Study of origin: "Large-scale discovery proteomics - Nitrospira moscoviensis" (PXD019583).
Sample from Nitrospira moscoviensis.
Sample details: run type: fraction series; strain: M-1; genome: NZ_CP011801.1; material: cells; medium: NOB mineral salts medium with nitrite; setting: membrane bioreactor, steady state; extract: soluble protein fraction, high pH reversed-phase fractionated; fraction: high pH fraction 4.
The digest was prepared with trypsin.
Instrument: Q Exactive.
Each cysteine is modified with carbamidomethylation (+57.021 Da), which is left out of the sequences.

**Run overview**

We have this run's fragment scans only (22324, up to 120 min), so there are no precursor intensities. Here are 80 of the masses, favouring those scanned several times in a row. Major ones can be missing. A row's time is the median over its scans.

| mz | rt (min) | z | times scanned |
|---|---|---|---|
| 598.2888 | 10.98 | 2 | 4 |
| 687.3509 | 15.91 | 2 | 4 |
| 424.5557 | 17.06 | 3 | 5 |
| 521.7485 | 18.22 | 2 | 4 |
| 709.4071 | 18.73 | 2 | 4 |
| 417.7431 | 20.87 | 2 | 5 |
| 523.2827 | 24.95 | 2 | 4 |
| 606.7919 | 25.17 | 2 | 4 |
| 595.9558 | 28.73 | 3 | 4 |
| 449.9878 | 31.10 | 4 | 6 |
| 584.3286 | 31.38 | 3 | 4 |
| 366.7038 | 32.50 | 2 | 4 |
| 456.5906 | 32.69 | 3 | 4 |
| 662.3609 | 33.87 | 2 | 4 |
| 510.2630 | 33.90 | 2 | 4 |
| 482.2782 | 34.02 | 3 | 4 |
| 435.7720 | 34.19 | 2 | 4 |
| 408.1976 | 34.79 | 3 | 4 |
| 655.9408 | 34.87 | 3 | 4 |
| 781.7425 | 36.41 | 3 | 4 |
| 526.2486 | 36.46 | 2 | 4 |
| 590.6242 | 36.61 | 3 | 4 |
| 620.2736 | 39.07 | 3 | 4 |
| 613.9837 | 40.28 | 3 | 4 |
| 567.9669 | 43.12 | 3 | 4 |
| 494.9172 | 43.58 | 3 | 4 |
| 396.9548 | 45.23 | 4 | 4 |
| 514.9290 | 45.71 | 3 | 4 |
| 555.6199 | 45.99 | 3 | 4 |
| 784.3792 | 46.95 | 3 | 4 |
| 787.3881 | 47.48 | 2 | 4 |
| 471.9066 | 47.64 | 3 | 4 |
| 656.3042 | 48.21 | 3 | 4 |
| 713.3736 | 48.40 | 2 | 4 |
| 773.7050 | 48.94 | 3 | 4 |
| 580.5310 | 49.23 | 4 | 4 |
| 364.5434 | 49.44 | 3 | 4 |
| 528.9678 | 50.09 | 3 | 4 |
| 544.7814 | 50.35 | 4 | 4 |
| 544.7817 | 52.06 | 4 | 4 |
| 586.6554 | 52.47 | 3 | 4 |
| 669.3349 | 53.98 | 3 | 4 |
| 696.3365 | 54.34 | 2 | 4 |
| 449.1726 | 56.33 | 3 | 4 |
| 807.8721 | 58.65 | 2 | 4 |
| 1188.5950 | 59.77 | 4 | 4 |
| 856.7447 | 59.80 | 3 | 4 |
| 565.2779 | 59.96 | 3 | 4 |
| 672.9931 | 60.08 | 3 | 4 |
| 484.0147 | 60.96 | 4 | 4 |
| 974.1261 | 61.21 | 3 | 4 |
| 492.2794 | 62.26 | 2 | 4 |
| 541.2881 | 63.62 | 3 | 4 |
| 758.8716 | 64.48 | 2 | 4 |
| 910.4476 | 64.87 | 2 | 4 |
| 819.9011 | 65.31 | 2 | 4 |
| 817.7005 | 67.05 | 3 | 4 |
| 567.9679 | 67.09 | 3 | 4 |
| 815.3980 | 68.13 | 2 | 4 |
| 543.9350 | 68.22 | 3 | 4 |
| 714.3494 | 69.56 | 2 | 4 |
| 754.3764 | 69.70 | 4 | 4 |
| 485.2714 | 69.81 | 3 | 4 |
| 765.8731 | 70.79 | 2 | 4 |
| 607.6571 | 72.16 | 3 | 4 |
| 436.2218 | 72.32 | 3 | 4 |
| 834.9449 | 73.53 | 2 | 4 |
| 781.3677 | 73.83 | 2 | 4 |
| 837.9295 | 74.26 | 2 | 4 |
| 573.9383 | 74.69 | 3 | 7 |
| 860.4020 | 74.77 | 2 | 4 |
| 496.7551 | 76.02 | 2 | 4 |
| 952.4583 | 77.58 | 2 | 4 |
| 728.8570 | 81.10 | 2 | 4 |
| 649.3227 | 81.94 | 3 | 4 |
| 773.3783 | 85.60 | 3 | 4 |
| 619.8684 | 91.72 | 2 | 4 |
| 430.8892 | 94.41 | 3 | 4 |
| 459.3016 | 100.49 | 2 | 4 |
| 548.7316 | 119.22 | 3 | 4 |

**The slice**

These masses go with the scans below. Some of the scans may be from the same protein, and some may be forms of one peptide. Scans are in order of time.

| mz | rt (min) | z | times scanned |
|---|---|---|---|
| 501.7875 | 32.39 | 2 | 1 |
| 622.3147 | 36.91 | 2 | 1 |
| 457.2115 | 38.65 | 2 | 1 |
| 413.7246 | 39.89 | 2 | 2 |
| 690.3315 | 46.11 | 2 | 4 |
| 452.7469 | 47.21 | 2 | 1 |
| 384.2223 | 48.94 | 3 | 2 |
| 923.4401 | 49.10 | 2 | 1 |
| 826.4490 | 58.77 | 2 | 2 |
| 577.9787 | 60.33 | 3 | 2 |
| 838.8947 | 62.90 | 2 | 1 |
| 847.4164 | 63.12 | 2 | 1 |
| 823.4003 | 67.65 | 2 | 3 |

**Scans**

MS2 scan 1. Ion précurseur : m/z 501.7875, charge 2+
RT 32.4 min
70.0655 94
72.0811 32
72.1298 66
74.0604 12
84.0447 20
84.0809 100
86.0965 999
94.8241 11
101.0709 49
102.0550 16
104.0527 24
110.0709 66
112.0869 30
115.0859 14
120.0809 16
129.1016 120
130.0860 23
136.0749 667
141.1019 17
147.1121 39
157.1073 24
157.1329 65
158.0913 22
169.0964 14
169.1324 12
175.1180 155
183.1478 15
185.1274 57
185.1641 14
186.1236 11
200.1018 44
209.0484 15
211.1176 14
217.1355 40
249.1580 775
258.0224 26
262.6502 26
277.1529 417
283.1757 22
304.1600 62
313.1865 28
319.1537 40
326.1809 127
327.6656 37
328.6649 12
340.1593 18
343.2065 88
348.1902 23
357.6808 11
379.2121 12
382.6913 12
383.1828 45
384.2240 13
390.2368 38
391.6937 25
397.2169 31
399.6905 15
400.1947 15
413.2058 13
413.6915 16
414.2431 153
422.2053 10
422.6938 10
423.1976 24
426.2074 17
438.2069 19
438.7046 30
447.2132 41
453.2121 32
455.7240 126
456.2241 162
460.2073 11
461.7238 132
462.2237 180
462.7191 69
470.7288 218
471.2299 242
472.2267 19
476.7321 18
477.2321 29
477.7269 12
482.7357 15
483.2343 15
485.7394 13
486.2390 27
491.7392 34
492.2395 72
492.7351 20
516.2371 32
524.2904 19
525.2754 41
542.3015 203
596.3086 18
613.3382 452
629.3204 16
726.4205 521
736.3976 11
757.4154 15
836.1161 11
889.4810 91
Hits: {"IYLAQAPAR": 0.99}
Protein: Putative Vitamin B12 import system, periplasmic binding protein BtuF (NITMOv2_1827, A0A0K2GCB6)
What each peak is: 70.0655 (imm(P)), 84.0447 (imm(Q-NH3)), 86.0965 (imm(L/I)), 101.0709 (imm(Q)), 112.0869 (imm(R-NH3)), 136.0749 (imm(Y)), 141.1019 (int AP-CO), 157.1073 (y1-H2O), 157.1329 (int LA-CO), 158.0913 (y1-NH3), 169.0964 (int AP), 175.1180 (y1), 185.1274 (int LA), 200.1018 (int AQ), 249.1580 (a2), 277.1529 (b2), 313.1865 (int LAQ), 326.1809 (y3-NH3), 343.2065 (y3), 348.1902 (int YLA), 384.2240 (int LAQA), 390.2368 (b3), 397.2169 (y4-NH3), 414.2431 (y4), 525.2754 (y5-NH3), 542.3015 (y5), 596.3086 (y6-NH3), 613.3382 (y6), 726.4205 (y7), 757.4154 (b7), 889.4810 (y8)

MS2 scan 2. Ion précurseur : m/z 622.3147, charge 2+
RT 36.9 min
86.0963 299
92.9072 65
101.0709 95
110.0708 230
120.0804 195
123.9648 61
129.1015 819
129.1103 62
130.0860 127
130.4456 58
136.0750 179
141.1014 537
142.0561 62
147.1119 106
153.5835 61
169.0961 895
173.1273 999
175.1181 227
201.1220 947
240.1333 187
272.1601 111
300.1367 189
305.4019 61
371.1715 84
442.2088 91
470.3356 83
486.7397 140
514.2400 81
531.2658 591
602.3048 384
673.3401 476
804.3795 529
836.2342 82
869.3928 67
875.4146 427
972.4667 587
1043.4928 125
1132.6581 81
Hits: {"TVAPAMAAPMQR": 0.99}
Protein: ATPase (AAA+ superfamily) (NITMOv2_3901, A0A0K2GH46)
What each peak is: 101.0709 (imm(Q)), 141.1014 (int AP-CO), 169.0961 (int AP), 173.1273 (a2), 175.1181 (y1), 201.1220 (b2), 240.1333 (int APA), 272.1601 (b3), 300.1367 (int PAM), 371.1715 (int APAM), 442.2088 (int PAMAA), 486.7397 (y9²⁺), 514.2400 (y4-NH3), 531.2658 (y4), 602.3048 (y5), 673.3401 (y6), 804.3795 (y7), 875.4146 (y8), 972.4667 (y9), 1043.4928 (y10)

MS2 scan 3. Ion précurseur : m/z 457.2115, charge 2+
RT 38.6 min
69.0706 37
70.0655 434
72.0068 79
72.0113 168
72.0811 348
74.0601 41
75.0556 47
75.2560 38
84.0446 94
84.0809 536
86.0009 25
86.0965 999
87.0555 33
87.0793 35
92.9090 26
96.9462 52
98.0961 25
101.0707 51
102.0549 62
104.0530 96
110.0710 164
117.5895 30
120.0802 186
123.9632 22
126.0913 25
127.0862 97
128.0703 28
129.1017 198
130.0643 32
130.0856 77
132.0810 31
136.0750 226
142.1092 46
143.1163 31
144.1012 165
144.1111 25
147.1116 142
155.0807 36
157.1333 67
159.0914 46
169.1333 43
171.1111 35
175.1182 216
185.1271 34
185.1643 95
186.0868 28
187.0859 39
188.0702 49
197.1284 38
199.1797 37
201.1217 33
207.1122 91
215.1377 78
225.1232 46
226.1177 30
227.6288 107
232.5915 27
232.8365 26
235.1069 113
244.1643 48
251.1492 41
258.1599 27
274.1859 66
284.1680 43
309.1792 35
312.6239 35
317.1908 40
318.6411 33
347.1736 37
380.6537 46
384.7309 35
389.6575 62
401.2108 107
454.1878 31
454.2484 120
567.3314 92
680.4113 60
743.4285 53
Hits: unknown

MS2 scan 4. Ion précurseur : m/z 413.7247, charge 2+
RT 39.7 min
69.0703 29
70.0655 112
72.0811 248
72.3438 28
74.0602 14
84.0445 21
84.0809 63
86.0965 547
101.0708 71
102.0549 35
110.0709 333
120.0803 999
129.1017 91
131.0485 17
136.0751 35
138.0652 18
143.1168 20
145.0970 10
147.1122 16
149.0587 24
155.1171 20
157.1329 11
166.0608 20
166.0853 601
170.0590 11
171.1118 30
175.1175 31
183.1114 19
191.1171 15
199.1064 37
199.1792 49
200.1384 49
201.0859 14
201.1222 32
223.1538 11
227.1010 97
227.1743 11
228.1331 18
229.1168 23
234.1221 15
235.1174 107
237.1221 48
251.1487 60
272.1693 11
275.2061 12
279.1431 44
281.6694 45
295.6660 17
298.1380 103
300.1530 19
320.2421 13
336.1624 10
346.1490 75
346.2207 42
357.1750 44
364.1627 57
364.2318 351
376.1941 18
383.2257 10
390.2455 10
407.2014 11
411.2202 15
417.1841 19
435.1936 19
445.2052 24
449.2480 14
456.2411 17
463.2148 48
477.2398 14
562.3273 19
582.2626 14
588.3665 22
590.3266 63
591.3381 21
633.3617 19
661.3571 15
Hits: {"IIHPEAF": 0.60, "something else": 0.40}
Protein: Putative Vitamin B12 import system, periplasmic binding protein BtuF (NITMOv2_1827, A0A0K2GCB6), if the peptide is right
What each peak is: 70.0655 (imm(P)), 84.0445 (imm(E-H2O)), 86.0965 (imm(L/I)), 102.0549 (imm(E)), 110.0709 (imm(H)), 120.0803 (imm(F)), 166.0853 (y1), 199.1064 (int PE-CO), 199.1792 (a2), 201.0859 (int EA), 223.1538 (int IH-CO), 227.1010 (int PE), 227.1743 (b2), 235.1174 (int HP), 237.1221 (y2), 251.1487 (int IH), 295.6660 (b5²⁺), 298.1380 (int PEA), 346.2207 (b3-H2O), 364.2318 (b3), 435.1936 (int HPEA), 445.2052 (y4-H2O), 463.2148 (y4), 477.2398 (int IHPE), 562.3273 (a5), 582.2626 (y5-H2O), 590.3266 (b5), 661.3571 (b6)

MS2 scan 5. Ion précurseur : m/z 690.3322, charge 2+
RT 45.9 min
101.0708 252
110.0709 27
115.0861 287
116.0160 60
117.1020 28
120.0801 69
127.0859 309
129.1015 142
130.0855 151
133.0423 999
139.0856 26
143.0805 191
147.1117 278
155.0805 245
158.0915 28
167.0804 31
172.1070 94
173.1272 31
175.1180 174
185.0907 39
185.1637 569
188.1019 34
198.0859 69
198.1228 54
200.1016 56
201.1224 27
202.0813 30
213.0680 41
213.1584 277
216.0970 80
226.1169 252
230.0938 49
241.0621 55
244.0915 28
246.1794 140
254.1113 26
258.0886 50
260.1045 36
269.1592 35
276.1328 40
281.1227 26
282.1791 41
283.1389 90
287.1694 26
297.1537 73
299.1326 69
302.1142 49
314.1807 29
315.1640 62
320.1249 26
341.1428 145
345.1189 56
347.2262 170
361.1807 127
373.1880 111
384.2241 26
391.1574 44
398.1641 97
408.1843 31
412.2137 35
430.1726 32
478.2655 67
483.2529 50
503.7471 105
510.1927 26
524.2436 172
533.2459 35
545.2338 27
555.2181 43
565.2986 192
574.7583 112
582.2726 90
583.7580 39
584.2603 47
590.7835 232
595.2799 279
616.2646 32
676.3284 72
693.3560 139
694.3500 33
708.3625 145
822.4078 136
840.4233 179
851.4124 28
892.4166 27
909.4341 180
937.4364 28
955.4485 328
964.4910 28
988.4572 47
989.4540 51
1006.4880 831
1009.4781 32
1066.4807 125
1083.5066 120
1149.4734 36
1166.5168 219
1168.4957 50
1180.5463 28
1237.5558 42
Hits: {"AAGPQDFQSMTVK": 0.99}
Protein: CBS domain-containing protein (NITMOv2_3859, A0A0K2GH30)
What each peak is: 101.0708 (imm(Q)), 115.0861 (a2), 120.0801 (imm(F)), 129.1015 (y1-H2O), 130.0855 (y1-NH3), 143.0805 (b2), 147.1117 (y1), 172.1070 (a3), 200.1016 (b3), 226.1169 (int AGP), 246.1794 (y2), 269.1592 (a4), 283.1389 (int GPQ), 297.1537 (b4), 302.1142 (int SMT-H2O), 320.1249 (int SMT), 341.1428 (int PQD), 347.2262 (y3), 391.1574 (int QDF), 398.1641 (int GPQD), 408.1843 (b5-NH3), 478.2655 (y4), 533.2459 (y9-H2O²⁺), 565.2986 (y5), 582.2726 (y10-NH3²⁺), 590.7835 (y10²⁺), 616.2646 (int PQDFQ), 676.3284 (y6-NH3), 693.3560 (y6), 822.4078 (y7-H2O), 840.4233 (y7), 937.4364 (y8-H2O), 955.4485 (y8), 1066.4807 (y9-NH3), 1083.5066 (y9)

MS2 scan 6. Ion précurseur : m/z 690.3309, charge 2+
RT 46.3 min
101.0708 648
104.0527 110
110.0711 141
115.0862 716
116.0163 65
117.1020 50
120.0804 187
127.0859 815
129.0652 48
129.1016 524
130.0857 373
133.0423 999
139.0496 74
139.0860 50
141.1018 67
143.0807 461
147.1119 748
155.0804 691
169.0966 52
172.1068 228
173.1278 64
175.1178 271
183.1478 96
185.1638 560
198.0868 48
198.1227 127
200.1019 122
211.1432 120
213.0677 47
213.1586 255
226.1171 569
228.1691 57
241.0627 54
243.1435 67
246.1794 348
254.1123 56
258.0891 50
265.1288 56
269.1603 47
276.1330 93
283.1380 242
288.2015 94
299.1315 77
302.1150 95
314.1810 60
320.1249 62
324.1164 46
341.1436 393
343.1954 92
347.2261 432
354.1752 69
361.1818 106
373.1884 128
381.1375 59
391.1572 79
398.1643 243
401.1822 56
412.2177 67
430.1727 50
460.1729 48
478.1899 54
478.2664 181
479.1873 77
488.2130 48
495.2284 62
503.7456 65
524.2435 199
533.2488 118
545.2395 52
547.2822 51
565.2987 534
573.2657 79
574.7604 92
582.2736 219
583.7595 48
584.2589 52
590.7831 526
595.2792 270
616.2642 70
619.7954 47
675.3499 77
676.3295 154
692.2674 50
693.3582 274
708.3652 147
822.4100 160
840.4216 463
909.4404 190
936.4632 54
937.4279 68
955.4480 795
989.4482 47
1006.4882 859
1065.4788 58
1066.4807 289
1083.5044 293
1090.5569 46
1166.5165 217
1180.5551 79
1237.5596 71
The same precursor as scan 5 and at about the same time. The peaks in common include scan 5's y3, y4, y5, y6, y7, y8, y9 and y10²⁺.
Hits: {"AAGPQDFQSMTVK": 0.99}
Protein: CBS domain-containing protein (NITMOv2_3859, A0A0K2GH30)
What each peak is: 101.0708 (imm(Q)), 104.0527 (imm(M)), 115.0862 (a2), 120.0804 (imm(F)), 127.0859 (int GP-CO), 129.0652 (int AG), 129.1016 (y1-H2O), 130.0857 (y1-NH3), 143.0807 (b2), 147.1119 (y1), 155.0804 (int GP), 172.1068 (a3), 198.1227 (int PQ-CO), 200.1019 (b3), 226.1171 (int PQ), 228.1691 (y2-H2O), 246.1794 (y2), 276.1330 (int FQ), 283.1380 (int GPQ), 302.1150 (int SMT-H2O), 320.1249 (int SMT), 341.1436 (int PQD), 347.2261 (y3), 354.1752 (int AGPQ), 391.1572 (int QDF), 398.1643 (int GPQD), 478.1899 (int DFQS), 478.2664 (y4), 488.2130 (int PQDF), 533.2488 (y9-H2O²⁺), 547.2822 (y5-H2O), 565.2987 (y5), 582.2736 (y10-NH3²⁺), 590.7831 (y10²⁺), 616.2642 (int PQDFQ), 675.3499 (y6-H2O), 676.3295 (y6-NH3), 693.3582 (y6), 822.4100 (y7-H2O), 840.4216 (y7), 955.4480 (y8), 1066.4807 (y9-NH3), 1083.5044 (y9), 1180.5551 (y10)

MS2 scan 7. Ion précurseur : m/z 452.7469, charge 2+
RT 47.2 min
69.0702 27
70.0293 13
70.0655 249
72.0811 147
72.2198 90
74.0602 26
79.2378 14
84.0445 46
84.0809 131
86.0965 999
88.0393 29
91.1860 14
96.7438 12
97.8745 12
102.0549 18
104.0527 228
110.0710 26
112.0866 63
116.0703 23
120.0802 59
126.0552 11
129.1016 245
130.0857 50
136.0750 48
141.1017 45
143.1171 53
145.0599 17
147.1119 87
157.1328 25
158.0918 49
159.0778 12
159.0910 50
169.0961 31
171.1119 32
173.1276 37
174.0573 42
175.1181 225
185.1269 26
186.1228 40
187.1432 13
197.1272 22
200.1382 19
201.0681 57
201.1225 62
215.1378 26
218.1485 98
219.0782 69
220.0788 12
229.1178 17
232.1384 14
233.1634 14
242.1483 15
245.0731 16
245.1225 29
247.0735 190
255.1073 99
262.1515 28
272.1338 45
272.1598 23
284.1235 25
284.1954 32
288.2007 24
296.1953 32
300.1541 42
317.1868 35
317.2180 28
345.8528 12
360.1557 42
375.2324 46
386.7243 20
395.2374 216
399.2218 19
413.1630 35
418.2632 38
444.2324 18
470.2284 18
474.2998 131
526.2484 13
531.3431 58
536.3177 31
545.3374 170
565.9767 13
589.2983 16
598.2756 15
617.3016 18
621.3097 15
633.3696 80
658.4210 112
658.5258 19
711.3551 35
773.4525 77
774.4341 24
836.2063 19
Hits: {"MDLAVISR": 0.99}
Protein: 2-oxoisovalerate dehydrogenase, alpha subunit (TPP-binding module) (bkdAA, A0A0K2G7D8)
What each peak is: 72.0811 (imm(V)), 86.0965 (imm(L/I)), 88.0393 (imm(D)), 104.0527 (imm(M)), 112.0866 (imm(R-NH3)), 143.1171 (int AV-CO), 157.1328 (int LA-CO), 158.0918 (y1-NH3), 171.1119 (int AV), 173.1276 (int IS-CO), 175.1181 (y1), 185.1269 (int LA), 201.1225 (int IS), 219.0782 (a2), 220.0788 (a2+i), 229.1178 (int DL), 245.1225 (y2-NH3), 247.0735 (b2), 262.1515 (y2), 284.1954 (int LAV), 300.1541 (int DLA), 360.1557 (b3), 375.2324 (y3), 399.2218 (int DLAV), 444.2324 (precursor-NH3²⁺), 474.2998 (y4), 545.3374 (y5), 658.4210 (y6), 773.4525 (y7)

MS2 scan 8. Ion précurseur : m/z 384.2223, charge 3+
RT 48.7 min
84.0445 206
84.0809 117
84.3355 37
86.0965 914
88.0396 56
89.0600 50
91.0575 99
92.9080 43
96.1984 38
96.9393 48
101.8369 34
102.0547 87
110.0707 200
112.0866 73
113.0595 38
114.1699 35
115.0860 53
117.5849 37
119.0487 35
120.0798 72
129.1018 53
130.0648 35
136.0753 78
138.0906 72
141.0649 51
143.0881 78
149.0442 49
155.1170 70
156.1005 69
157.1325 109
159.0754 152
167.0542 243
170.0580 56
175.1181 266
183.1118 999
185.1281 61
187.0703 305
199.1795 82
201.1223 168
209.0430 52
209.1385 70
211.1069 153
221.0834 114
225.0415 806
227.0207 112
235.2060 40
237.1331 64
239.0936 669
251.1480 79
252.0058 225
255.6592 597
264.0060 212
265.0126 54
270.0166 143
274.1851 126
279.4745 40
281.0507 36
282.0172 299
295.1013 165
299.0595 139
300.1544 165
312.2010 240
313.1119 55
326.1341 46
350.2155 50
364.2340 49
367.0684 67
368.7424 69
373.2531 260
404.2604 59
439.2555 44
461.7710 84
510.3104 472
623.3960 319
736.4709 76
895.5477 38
Hits: {"EVDALLHVVR": 0.99}
Protein: Ribosome-binding ATPase YchF (ychF, A0A0K2G823)
What each peak is: 84.0445 (imm(E-H2O)), 86.0965 (imm(L/I)), 88.0396 (imm(D)), 102.0547 (a1), 110.0707 (imm(H)), 112.0866 (imm(R-NH3)), 175.1181 (y1), 201.1223 (a2), 211.1069 (b2-H2O), 255.6592 (y4²⁺), 274.1851 (y2), 300.1544 (int DAL), 312.2010 (y5²⁺), 326.1341 (b3-H2O), 350.2155 (int LHV), 364.2340 (int LLH), 368.7424 (y6²⁺), 373.2531 (y3), 404.2604 (y7²⁺), 461.7710 (y8²⁺), 510.3104 (y4), 623.3960 (y5), 736.4709 (y6)

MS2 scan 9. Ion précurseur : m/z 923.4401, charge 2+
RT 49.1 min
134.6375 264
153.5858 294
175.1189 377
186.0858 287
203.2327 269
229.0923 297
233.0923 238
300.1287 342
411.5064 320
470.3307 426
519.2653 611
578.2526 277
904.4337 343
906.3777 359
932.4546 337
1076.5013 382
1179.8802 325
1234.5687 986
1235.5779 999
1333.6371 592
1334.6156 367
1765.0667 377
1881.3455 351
Hits: {"VNNGQVSAGSLQGDGTWR": 0.90}
Protein: Type II secretion system protein GspN (NITMOv2_2112, A0A0K2GCE7)
What each peak is: 175.1189 (y1), 300.1287 (int NGQ), 519.2653 (y4), 932.4546 (y8), 1076.5013 (y10), 1234.5687 (y12), 1235.5779 (y12+i), 1333.6371 (y13)

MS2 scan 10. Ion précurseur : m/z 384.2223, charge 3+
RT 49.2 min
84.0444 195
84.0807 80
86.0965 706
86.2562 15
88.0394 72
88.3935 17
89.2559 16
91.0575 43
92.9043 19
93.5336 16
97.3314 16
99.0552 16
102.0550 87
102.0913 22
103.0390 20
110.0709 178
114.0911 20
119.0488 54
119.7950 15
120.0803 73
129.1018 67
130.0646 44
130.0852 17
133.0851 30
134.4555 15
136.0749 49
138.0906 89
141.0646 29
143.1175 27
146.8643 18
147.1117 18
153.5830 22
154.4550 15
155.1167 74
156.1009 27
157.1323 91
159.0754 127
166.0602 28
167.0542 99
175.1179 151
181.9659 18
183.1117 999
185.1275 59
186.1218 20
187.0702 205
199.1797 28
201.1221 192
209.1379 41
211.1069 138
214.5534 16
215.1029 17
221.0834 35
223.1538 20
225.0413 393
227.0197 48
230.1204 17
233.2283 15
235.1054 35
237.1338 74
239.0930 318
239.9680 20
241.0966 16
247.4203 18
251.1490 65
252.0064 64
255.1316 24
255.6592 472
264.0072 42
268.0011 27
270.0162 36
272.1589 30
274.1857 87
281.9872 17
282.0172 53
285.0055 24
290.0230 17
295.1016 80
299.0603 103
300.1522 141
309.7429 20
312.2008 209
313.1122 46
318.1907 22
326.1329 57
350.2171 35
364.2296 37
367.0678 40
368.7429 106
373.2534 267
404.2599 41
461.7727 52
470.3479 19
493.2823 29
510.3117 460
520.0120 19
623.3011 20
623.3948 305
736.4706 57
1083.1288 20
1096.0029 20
The same precursor as scan 8 and at about the same time. Shared peaks include scan 8's y3, y4, y4²⁺, y5, y5²⁺, y6²⁺, y7²⁺ and y8²⁺.
Hits: {"EVDALLHVVR": 0.99}
Protein: Ribosome-binding ATPase YchF (ychF, A0A0K2G823)
What each peak is: 84.0444 (imm(E-H2O)), 86.0965 (imm(L/I)), 88.0394 (imm(D)), 102.0550 (a1), 110.0709 (imm(H)), 157.1323 (int AL-CO), 159.0754 (int DA-CO), 175.1179 (y1), 185.1275 (int AL), 187.0702 (int DA), 201.1221 (a2), 209.1379 (int HV-CO), 211.1069 (b2-H2O), 215.1029 (int VD), 223.1538 (int LH-CO), 237.1338 (int HV), 251.1490 (int LH), 255.6592 (y4²⁺), 274.1857 (y2), 300.1522 (int DAL), 312.2008 (y5²⁺), 326.1329 (b3-H2O), 350.2171 (int LHV), 364.2296 (int LLH), 368.7429 (y6²⁺), 373.2534 (y3), 404.2599 (y7²⁺), 461.7727 (y8²⁺), 493.2823 (y4-NH3), 510.3117 (y4), 623.3948 (y5)

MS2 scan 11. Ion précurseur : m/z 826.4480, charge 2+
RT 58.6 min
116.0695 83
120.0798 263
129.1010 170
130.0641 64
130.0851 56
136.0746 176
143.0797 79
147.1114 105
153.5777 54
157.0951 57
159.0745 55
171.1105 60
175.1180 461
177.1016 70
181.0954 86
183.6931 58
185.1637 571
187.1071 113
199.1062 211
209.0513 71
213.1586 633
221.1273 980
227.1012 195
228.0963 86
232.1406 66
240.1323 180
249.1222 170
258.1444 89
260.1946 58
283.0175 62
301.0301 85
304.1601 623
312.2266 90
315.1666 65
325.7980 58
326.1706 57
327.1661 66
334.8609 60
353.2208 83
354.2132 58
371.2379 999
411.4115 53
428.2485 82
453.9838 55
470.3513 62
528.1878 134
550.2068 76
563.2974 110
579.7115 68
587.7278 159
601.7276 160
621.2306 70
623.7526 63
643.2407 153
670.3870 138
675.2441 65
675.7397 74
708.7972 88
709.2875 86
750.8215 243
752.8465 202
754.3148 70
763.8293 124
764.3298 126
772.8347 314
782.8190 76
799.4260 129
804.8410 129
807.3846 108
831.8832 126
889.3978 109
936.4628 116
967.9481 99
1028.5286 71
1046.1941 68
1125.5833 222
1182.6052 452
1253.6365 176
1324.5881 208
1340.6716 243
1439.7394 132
Hits: {"VLVSAGPTQEALDPVR": 0.99}
Protein: Coenzyme A biosynthesis bifunctional protein CoaBC (coaBC, A0A0K2GCB7)
What each peak is: 175.1180 (y1), 185.1637 (a2), 213.1586 (b2), 240.1323 (int VSA-H2O), 258.1444 (int VSA), 312.2266 (b3), 315.1666 (int VSAG), 326.1706 (int LDP), 327.1661 (int PTQ), 354.2132 (y3-NH3), 371.2379 (y3), 563.2974 (y10²⁺), 670.3870 (y6), 799.4260 (y7), 1028.5286 (y9), 1125.5833 (y10), 1182.6052 (y11), 1253.6365 (y12), 1340.6716 (y13), 1439.7394 (y14)

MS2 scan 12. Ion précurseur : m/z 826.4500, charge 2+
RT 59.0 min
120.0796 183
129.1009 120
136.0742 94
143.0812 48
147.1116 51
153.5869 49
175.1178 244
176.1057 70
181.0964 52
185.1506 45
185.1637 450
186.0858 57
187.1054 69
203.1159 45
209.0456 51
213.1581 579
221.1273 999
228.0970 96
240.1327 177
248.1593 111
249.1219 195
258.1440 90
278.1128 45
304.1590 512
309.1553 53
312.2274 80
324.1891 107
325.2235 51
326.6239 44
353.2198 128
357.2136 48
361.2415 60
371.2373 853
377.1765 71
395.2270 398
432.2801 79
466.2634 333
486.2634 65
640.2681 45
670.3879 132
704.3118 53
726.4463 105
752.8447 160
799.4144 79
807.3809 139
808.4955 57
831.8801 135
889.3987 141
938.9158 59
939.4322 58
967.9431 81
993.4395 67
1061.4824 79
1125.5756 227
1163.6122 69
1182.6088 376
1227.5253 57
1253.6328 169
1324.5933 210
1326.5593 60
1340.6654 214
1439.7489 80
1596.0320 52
The same precursor as scan 11 and at about the same time. Shared peaks include that scan's y3, y6, y7, y10, y11, y12, y13 and y14.
Hits: {"VLVSAGPTQEALDPVR": 0.99}
Protein: Coenzyme A biosynthesis bifunctional protein CoaBC (coaBC, A0A0K2GCB7)
What each peak is: 175.1178 (y1), 185.1637 (a2), 213.1581 (b2), 240.1327 (int VSA-H2O), 258.1440 (int VSA), 312.2274 (b3), 371.2373 (y3), 486.2634 (y4), 670.3879 (y6), 799.4144 (y7), 1125.5756 (y10), 1182.6088 (y11), 1253.6328 (y12), 1340.6654 (y13), 1439.7489 (y14)

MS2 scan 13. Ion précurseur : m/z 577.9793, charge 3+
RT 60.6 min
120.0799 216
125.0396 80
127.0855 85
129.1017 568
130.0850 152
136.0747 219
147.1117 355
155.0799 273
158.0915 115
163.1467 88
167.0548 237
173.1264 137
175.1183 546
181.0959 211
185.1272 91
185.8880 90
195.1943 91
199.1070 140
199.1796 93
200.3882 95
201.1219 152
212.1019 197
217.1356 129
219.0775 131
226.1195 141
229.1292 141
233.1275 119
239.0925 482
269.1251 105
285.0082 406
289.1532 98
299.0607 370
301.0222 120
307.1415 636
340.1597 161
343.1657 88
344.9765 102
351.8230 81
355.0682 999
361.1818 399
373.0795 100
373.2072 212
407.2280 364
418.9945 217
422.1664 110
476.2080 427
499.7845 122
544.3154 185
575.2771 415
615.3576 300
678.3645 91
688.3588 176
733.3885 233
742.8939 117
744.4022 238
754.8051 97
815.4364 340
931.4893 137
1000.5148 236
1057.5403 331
Hits: {"KVGEYGVPTLIVN[Deamidated]GER": 0.99}
Protein: Glutamate 5-kinase (proB, A0A0K2G8X7)
What each peak is: 136.0747 (imm(Y)), 158.0915 (y1-NH3), 175.1183 (y1), 181.0959 (y3²⁺), 199.1070 (b4-NH3²⁺), 289.1532 (b5²⁺), 343.1657 (y3-H2O), 361.1818 (y3), 476.2080 (y4), 575.2771 (y5), 688.3588 (y6), 733.3885 (b7), 931.4893 (b9)

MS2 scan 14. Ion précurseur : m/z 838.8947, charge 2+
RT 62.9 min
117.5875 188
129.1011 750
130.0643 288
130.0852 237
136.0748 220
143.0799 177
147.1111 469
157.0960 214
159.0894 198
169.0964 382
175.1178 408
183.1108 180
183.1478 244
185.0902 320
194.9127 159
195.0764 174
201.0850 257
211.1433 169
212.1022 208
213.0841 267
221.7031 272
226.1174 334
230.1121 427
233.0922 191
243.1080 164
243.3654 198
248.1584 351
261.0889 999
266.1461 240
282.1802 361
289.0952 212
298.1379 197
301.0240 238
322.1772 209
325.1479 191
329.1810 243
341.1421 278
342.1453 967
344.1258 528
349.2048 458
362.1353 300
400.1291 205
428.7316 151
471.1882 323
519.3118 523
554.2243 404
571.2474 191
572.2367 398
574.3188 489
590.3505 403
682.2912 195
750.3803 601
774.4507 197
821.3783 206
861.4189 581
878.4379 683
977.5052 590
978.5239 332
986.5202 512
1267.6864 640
Hits: {"[Gln->pyro-Glu]-QVMETQVQCAGLTTK": 0.99}
Protein: CBS domain-containing protein (NITMOv2_3859, A0A0K2GH30)
What each peak is: 129.1011 (y1-H2O), 130.0852 (y1-NH3), 147.1111 (y1), 183.1108 (a2), 248.1584 (y2), 289.0952 (int CAG), 329.1810 (int TQV), 342.1453 (b3), 344.1258 (int MET-H2O), 349.2048 (y3), 362.1353 (int MET), 471.1882 (b4), 519.3118 (y5), 554.2243 (b5-H2O), 572.2367 (b5), 590.3505 (y6), 682.2912 (b6-H2O), 750.3803 (y7), 861.4189 (y8-NH3), 878.4379 (y8), 977.5052 (y9)

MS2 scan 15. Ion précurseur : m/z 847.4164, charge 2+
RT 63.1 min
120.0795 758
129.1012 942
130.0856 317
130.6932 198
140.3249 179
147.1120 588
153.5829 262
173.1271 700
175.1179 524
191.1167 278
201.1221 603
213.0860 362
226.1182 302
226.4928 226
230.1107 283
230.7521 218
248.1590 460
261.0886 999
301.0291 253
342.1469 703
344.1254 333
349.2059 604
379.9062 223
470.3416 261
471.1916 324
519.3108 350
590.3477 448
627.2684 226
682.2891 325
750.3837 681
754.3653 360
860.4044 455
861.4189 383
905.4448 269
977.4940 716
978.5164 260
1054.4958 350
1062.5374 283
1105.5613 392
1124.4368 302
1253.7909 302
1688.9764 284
Relative to scan 14, the neutral mass is about 17.04 Da heavier. The peaks in common include that scan's y1, y2, y3, y5, y6, y7 and y9.
Hits: {"QVMETQVQCAGLTTK": 0.90}
Protein: CBS domain-containing protein (NITMOv2_3859, A0A0K2GH30)
What each peak is: 129.1012 (y1-H2O), 130.0856 (y1-NH3), 147.1120 (y1), 248.1590 (y2), 342.1469 (b3-NH3), 349.2059 (y3), 471.1916 (b4-NH3), 519.3108 (y5), 590.3477 (y6), 750.3837 (y7), 977.4940 (y9), 1105.5613 (y10)

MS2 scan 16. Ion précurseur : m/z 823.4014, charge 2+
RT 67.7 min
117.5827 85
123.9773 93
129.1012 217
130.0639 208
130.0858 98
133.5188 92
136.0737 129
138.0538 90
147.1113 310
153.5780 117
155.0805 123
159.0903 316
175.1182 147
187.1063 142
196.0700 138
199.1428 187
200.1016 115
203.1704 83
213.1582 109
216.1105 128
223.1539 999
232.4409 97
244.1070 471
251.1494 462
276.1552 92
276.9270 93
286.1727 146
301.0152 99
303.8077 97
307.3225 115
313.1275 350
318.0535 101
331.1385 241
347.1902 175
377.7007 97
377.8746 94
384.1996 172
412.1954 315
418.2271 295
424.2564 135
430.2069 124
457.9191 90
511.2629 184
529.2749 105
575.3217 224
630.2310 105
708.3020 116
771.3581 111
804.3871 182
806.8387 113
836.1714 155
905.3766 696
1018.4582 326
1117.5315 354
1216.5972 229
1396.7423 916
Hits: {"GWSVVVIGGDEEAAEK": 0.99}
Protein: precorrin-2 dehydrogenase (NITMOv2_1745, A0A0K2GB39)
What each peak is: 129.1012 (y1-H2O), 130.0858 (y1-NH3), 147.1113 (y1), 159.0903 (imm(W)), 187.1063 (int SV), 199.1428 (int VV), 213.1582 (int VI), 216.1105 (a2), 244.1070 (b2), 276.1552 (y2), 286.1727 (int SVV), 313.1275 (b3-H2O), 331.1385 (b3), 347.1902 (y3), 412.1954 (b4-H2O), 418.2271 (y4), 430.2069 (b4), 511.2629 (b5-H2O), 529.2749 (b5), 905.3766 (y9), 1018.4582 (y10), 1117.5315 (y11), 1216.5972 (y12)

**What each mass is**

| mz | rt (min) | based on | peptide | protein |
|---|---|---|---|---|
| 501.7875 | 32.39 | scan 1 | IYLAQAPAR | Putative Vitamin B12 import system, periplasmic binding protein BtuF (A0A0K2GCB6) |
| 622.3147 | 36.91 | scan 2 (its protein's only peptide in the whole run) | TVAPAMAAPMQR | ATPase (AAA+ superfamily) (A0A0K2GH46) (rests on one peptide) |
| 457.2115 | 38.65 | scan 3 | unlabelled | - |
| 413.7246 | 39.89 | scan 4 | IIHPEAF (uncertain) | Putative Vitamin B12 import system, periplasmic binding protein BtuF (A0A0K2GCB6), if the peptide is right |
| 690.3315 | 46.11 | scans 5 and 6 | AAGPQDFQSMTVK | CBS domain-containing protein (A0A0K2GH30) |
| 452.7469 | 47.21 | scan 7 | MDLAVISR | bkdAA |
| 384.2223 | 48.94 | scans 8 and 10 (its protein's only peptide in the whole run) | EVDALLHVVR | ychF (rests on one peptide) |
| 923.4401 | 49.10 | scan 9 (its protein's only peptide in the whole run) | VNNGQVSAGSLQGDGTWR | Type II secretion system protein GspN (A0A0K2GCE7) (rests on one peptide) |
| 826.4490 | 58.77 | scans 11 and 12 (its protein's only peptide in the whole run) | VLVSAGPTQEALDPVR | coaBC (rests on one peptide) |
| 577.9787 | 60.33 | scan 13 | KVGEYGVPTLIVN[Deamidated]GER | proB |
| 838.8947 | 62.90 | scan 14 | [Gln->pyro-Glu]-QVMETQVQCAGLTTK | CBS domain-containing protein (A0A0K2GH30) |
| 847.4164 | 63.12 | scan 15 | QVMETQVQCAGLTTK | CBS domain-containing protein (A0A0K2GH30) |
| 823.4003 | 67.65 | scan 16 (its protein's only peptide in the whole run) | GWSVVVIGGDEEAAEK | precorrin-2 dehydrogenase (A0A0K2GB39) (rests on one peptide) |

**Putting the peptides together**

- Scans 5, 6, 14 and 15: 2 peptides of CBS domain-containing protein (NITMOv2_3859, A0A0K2GH30). These scans cover residues 9-36 of its 147 residues.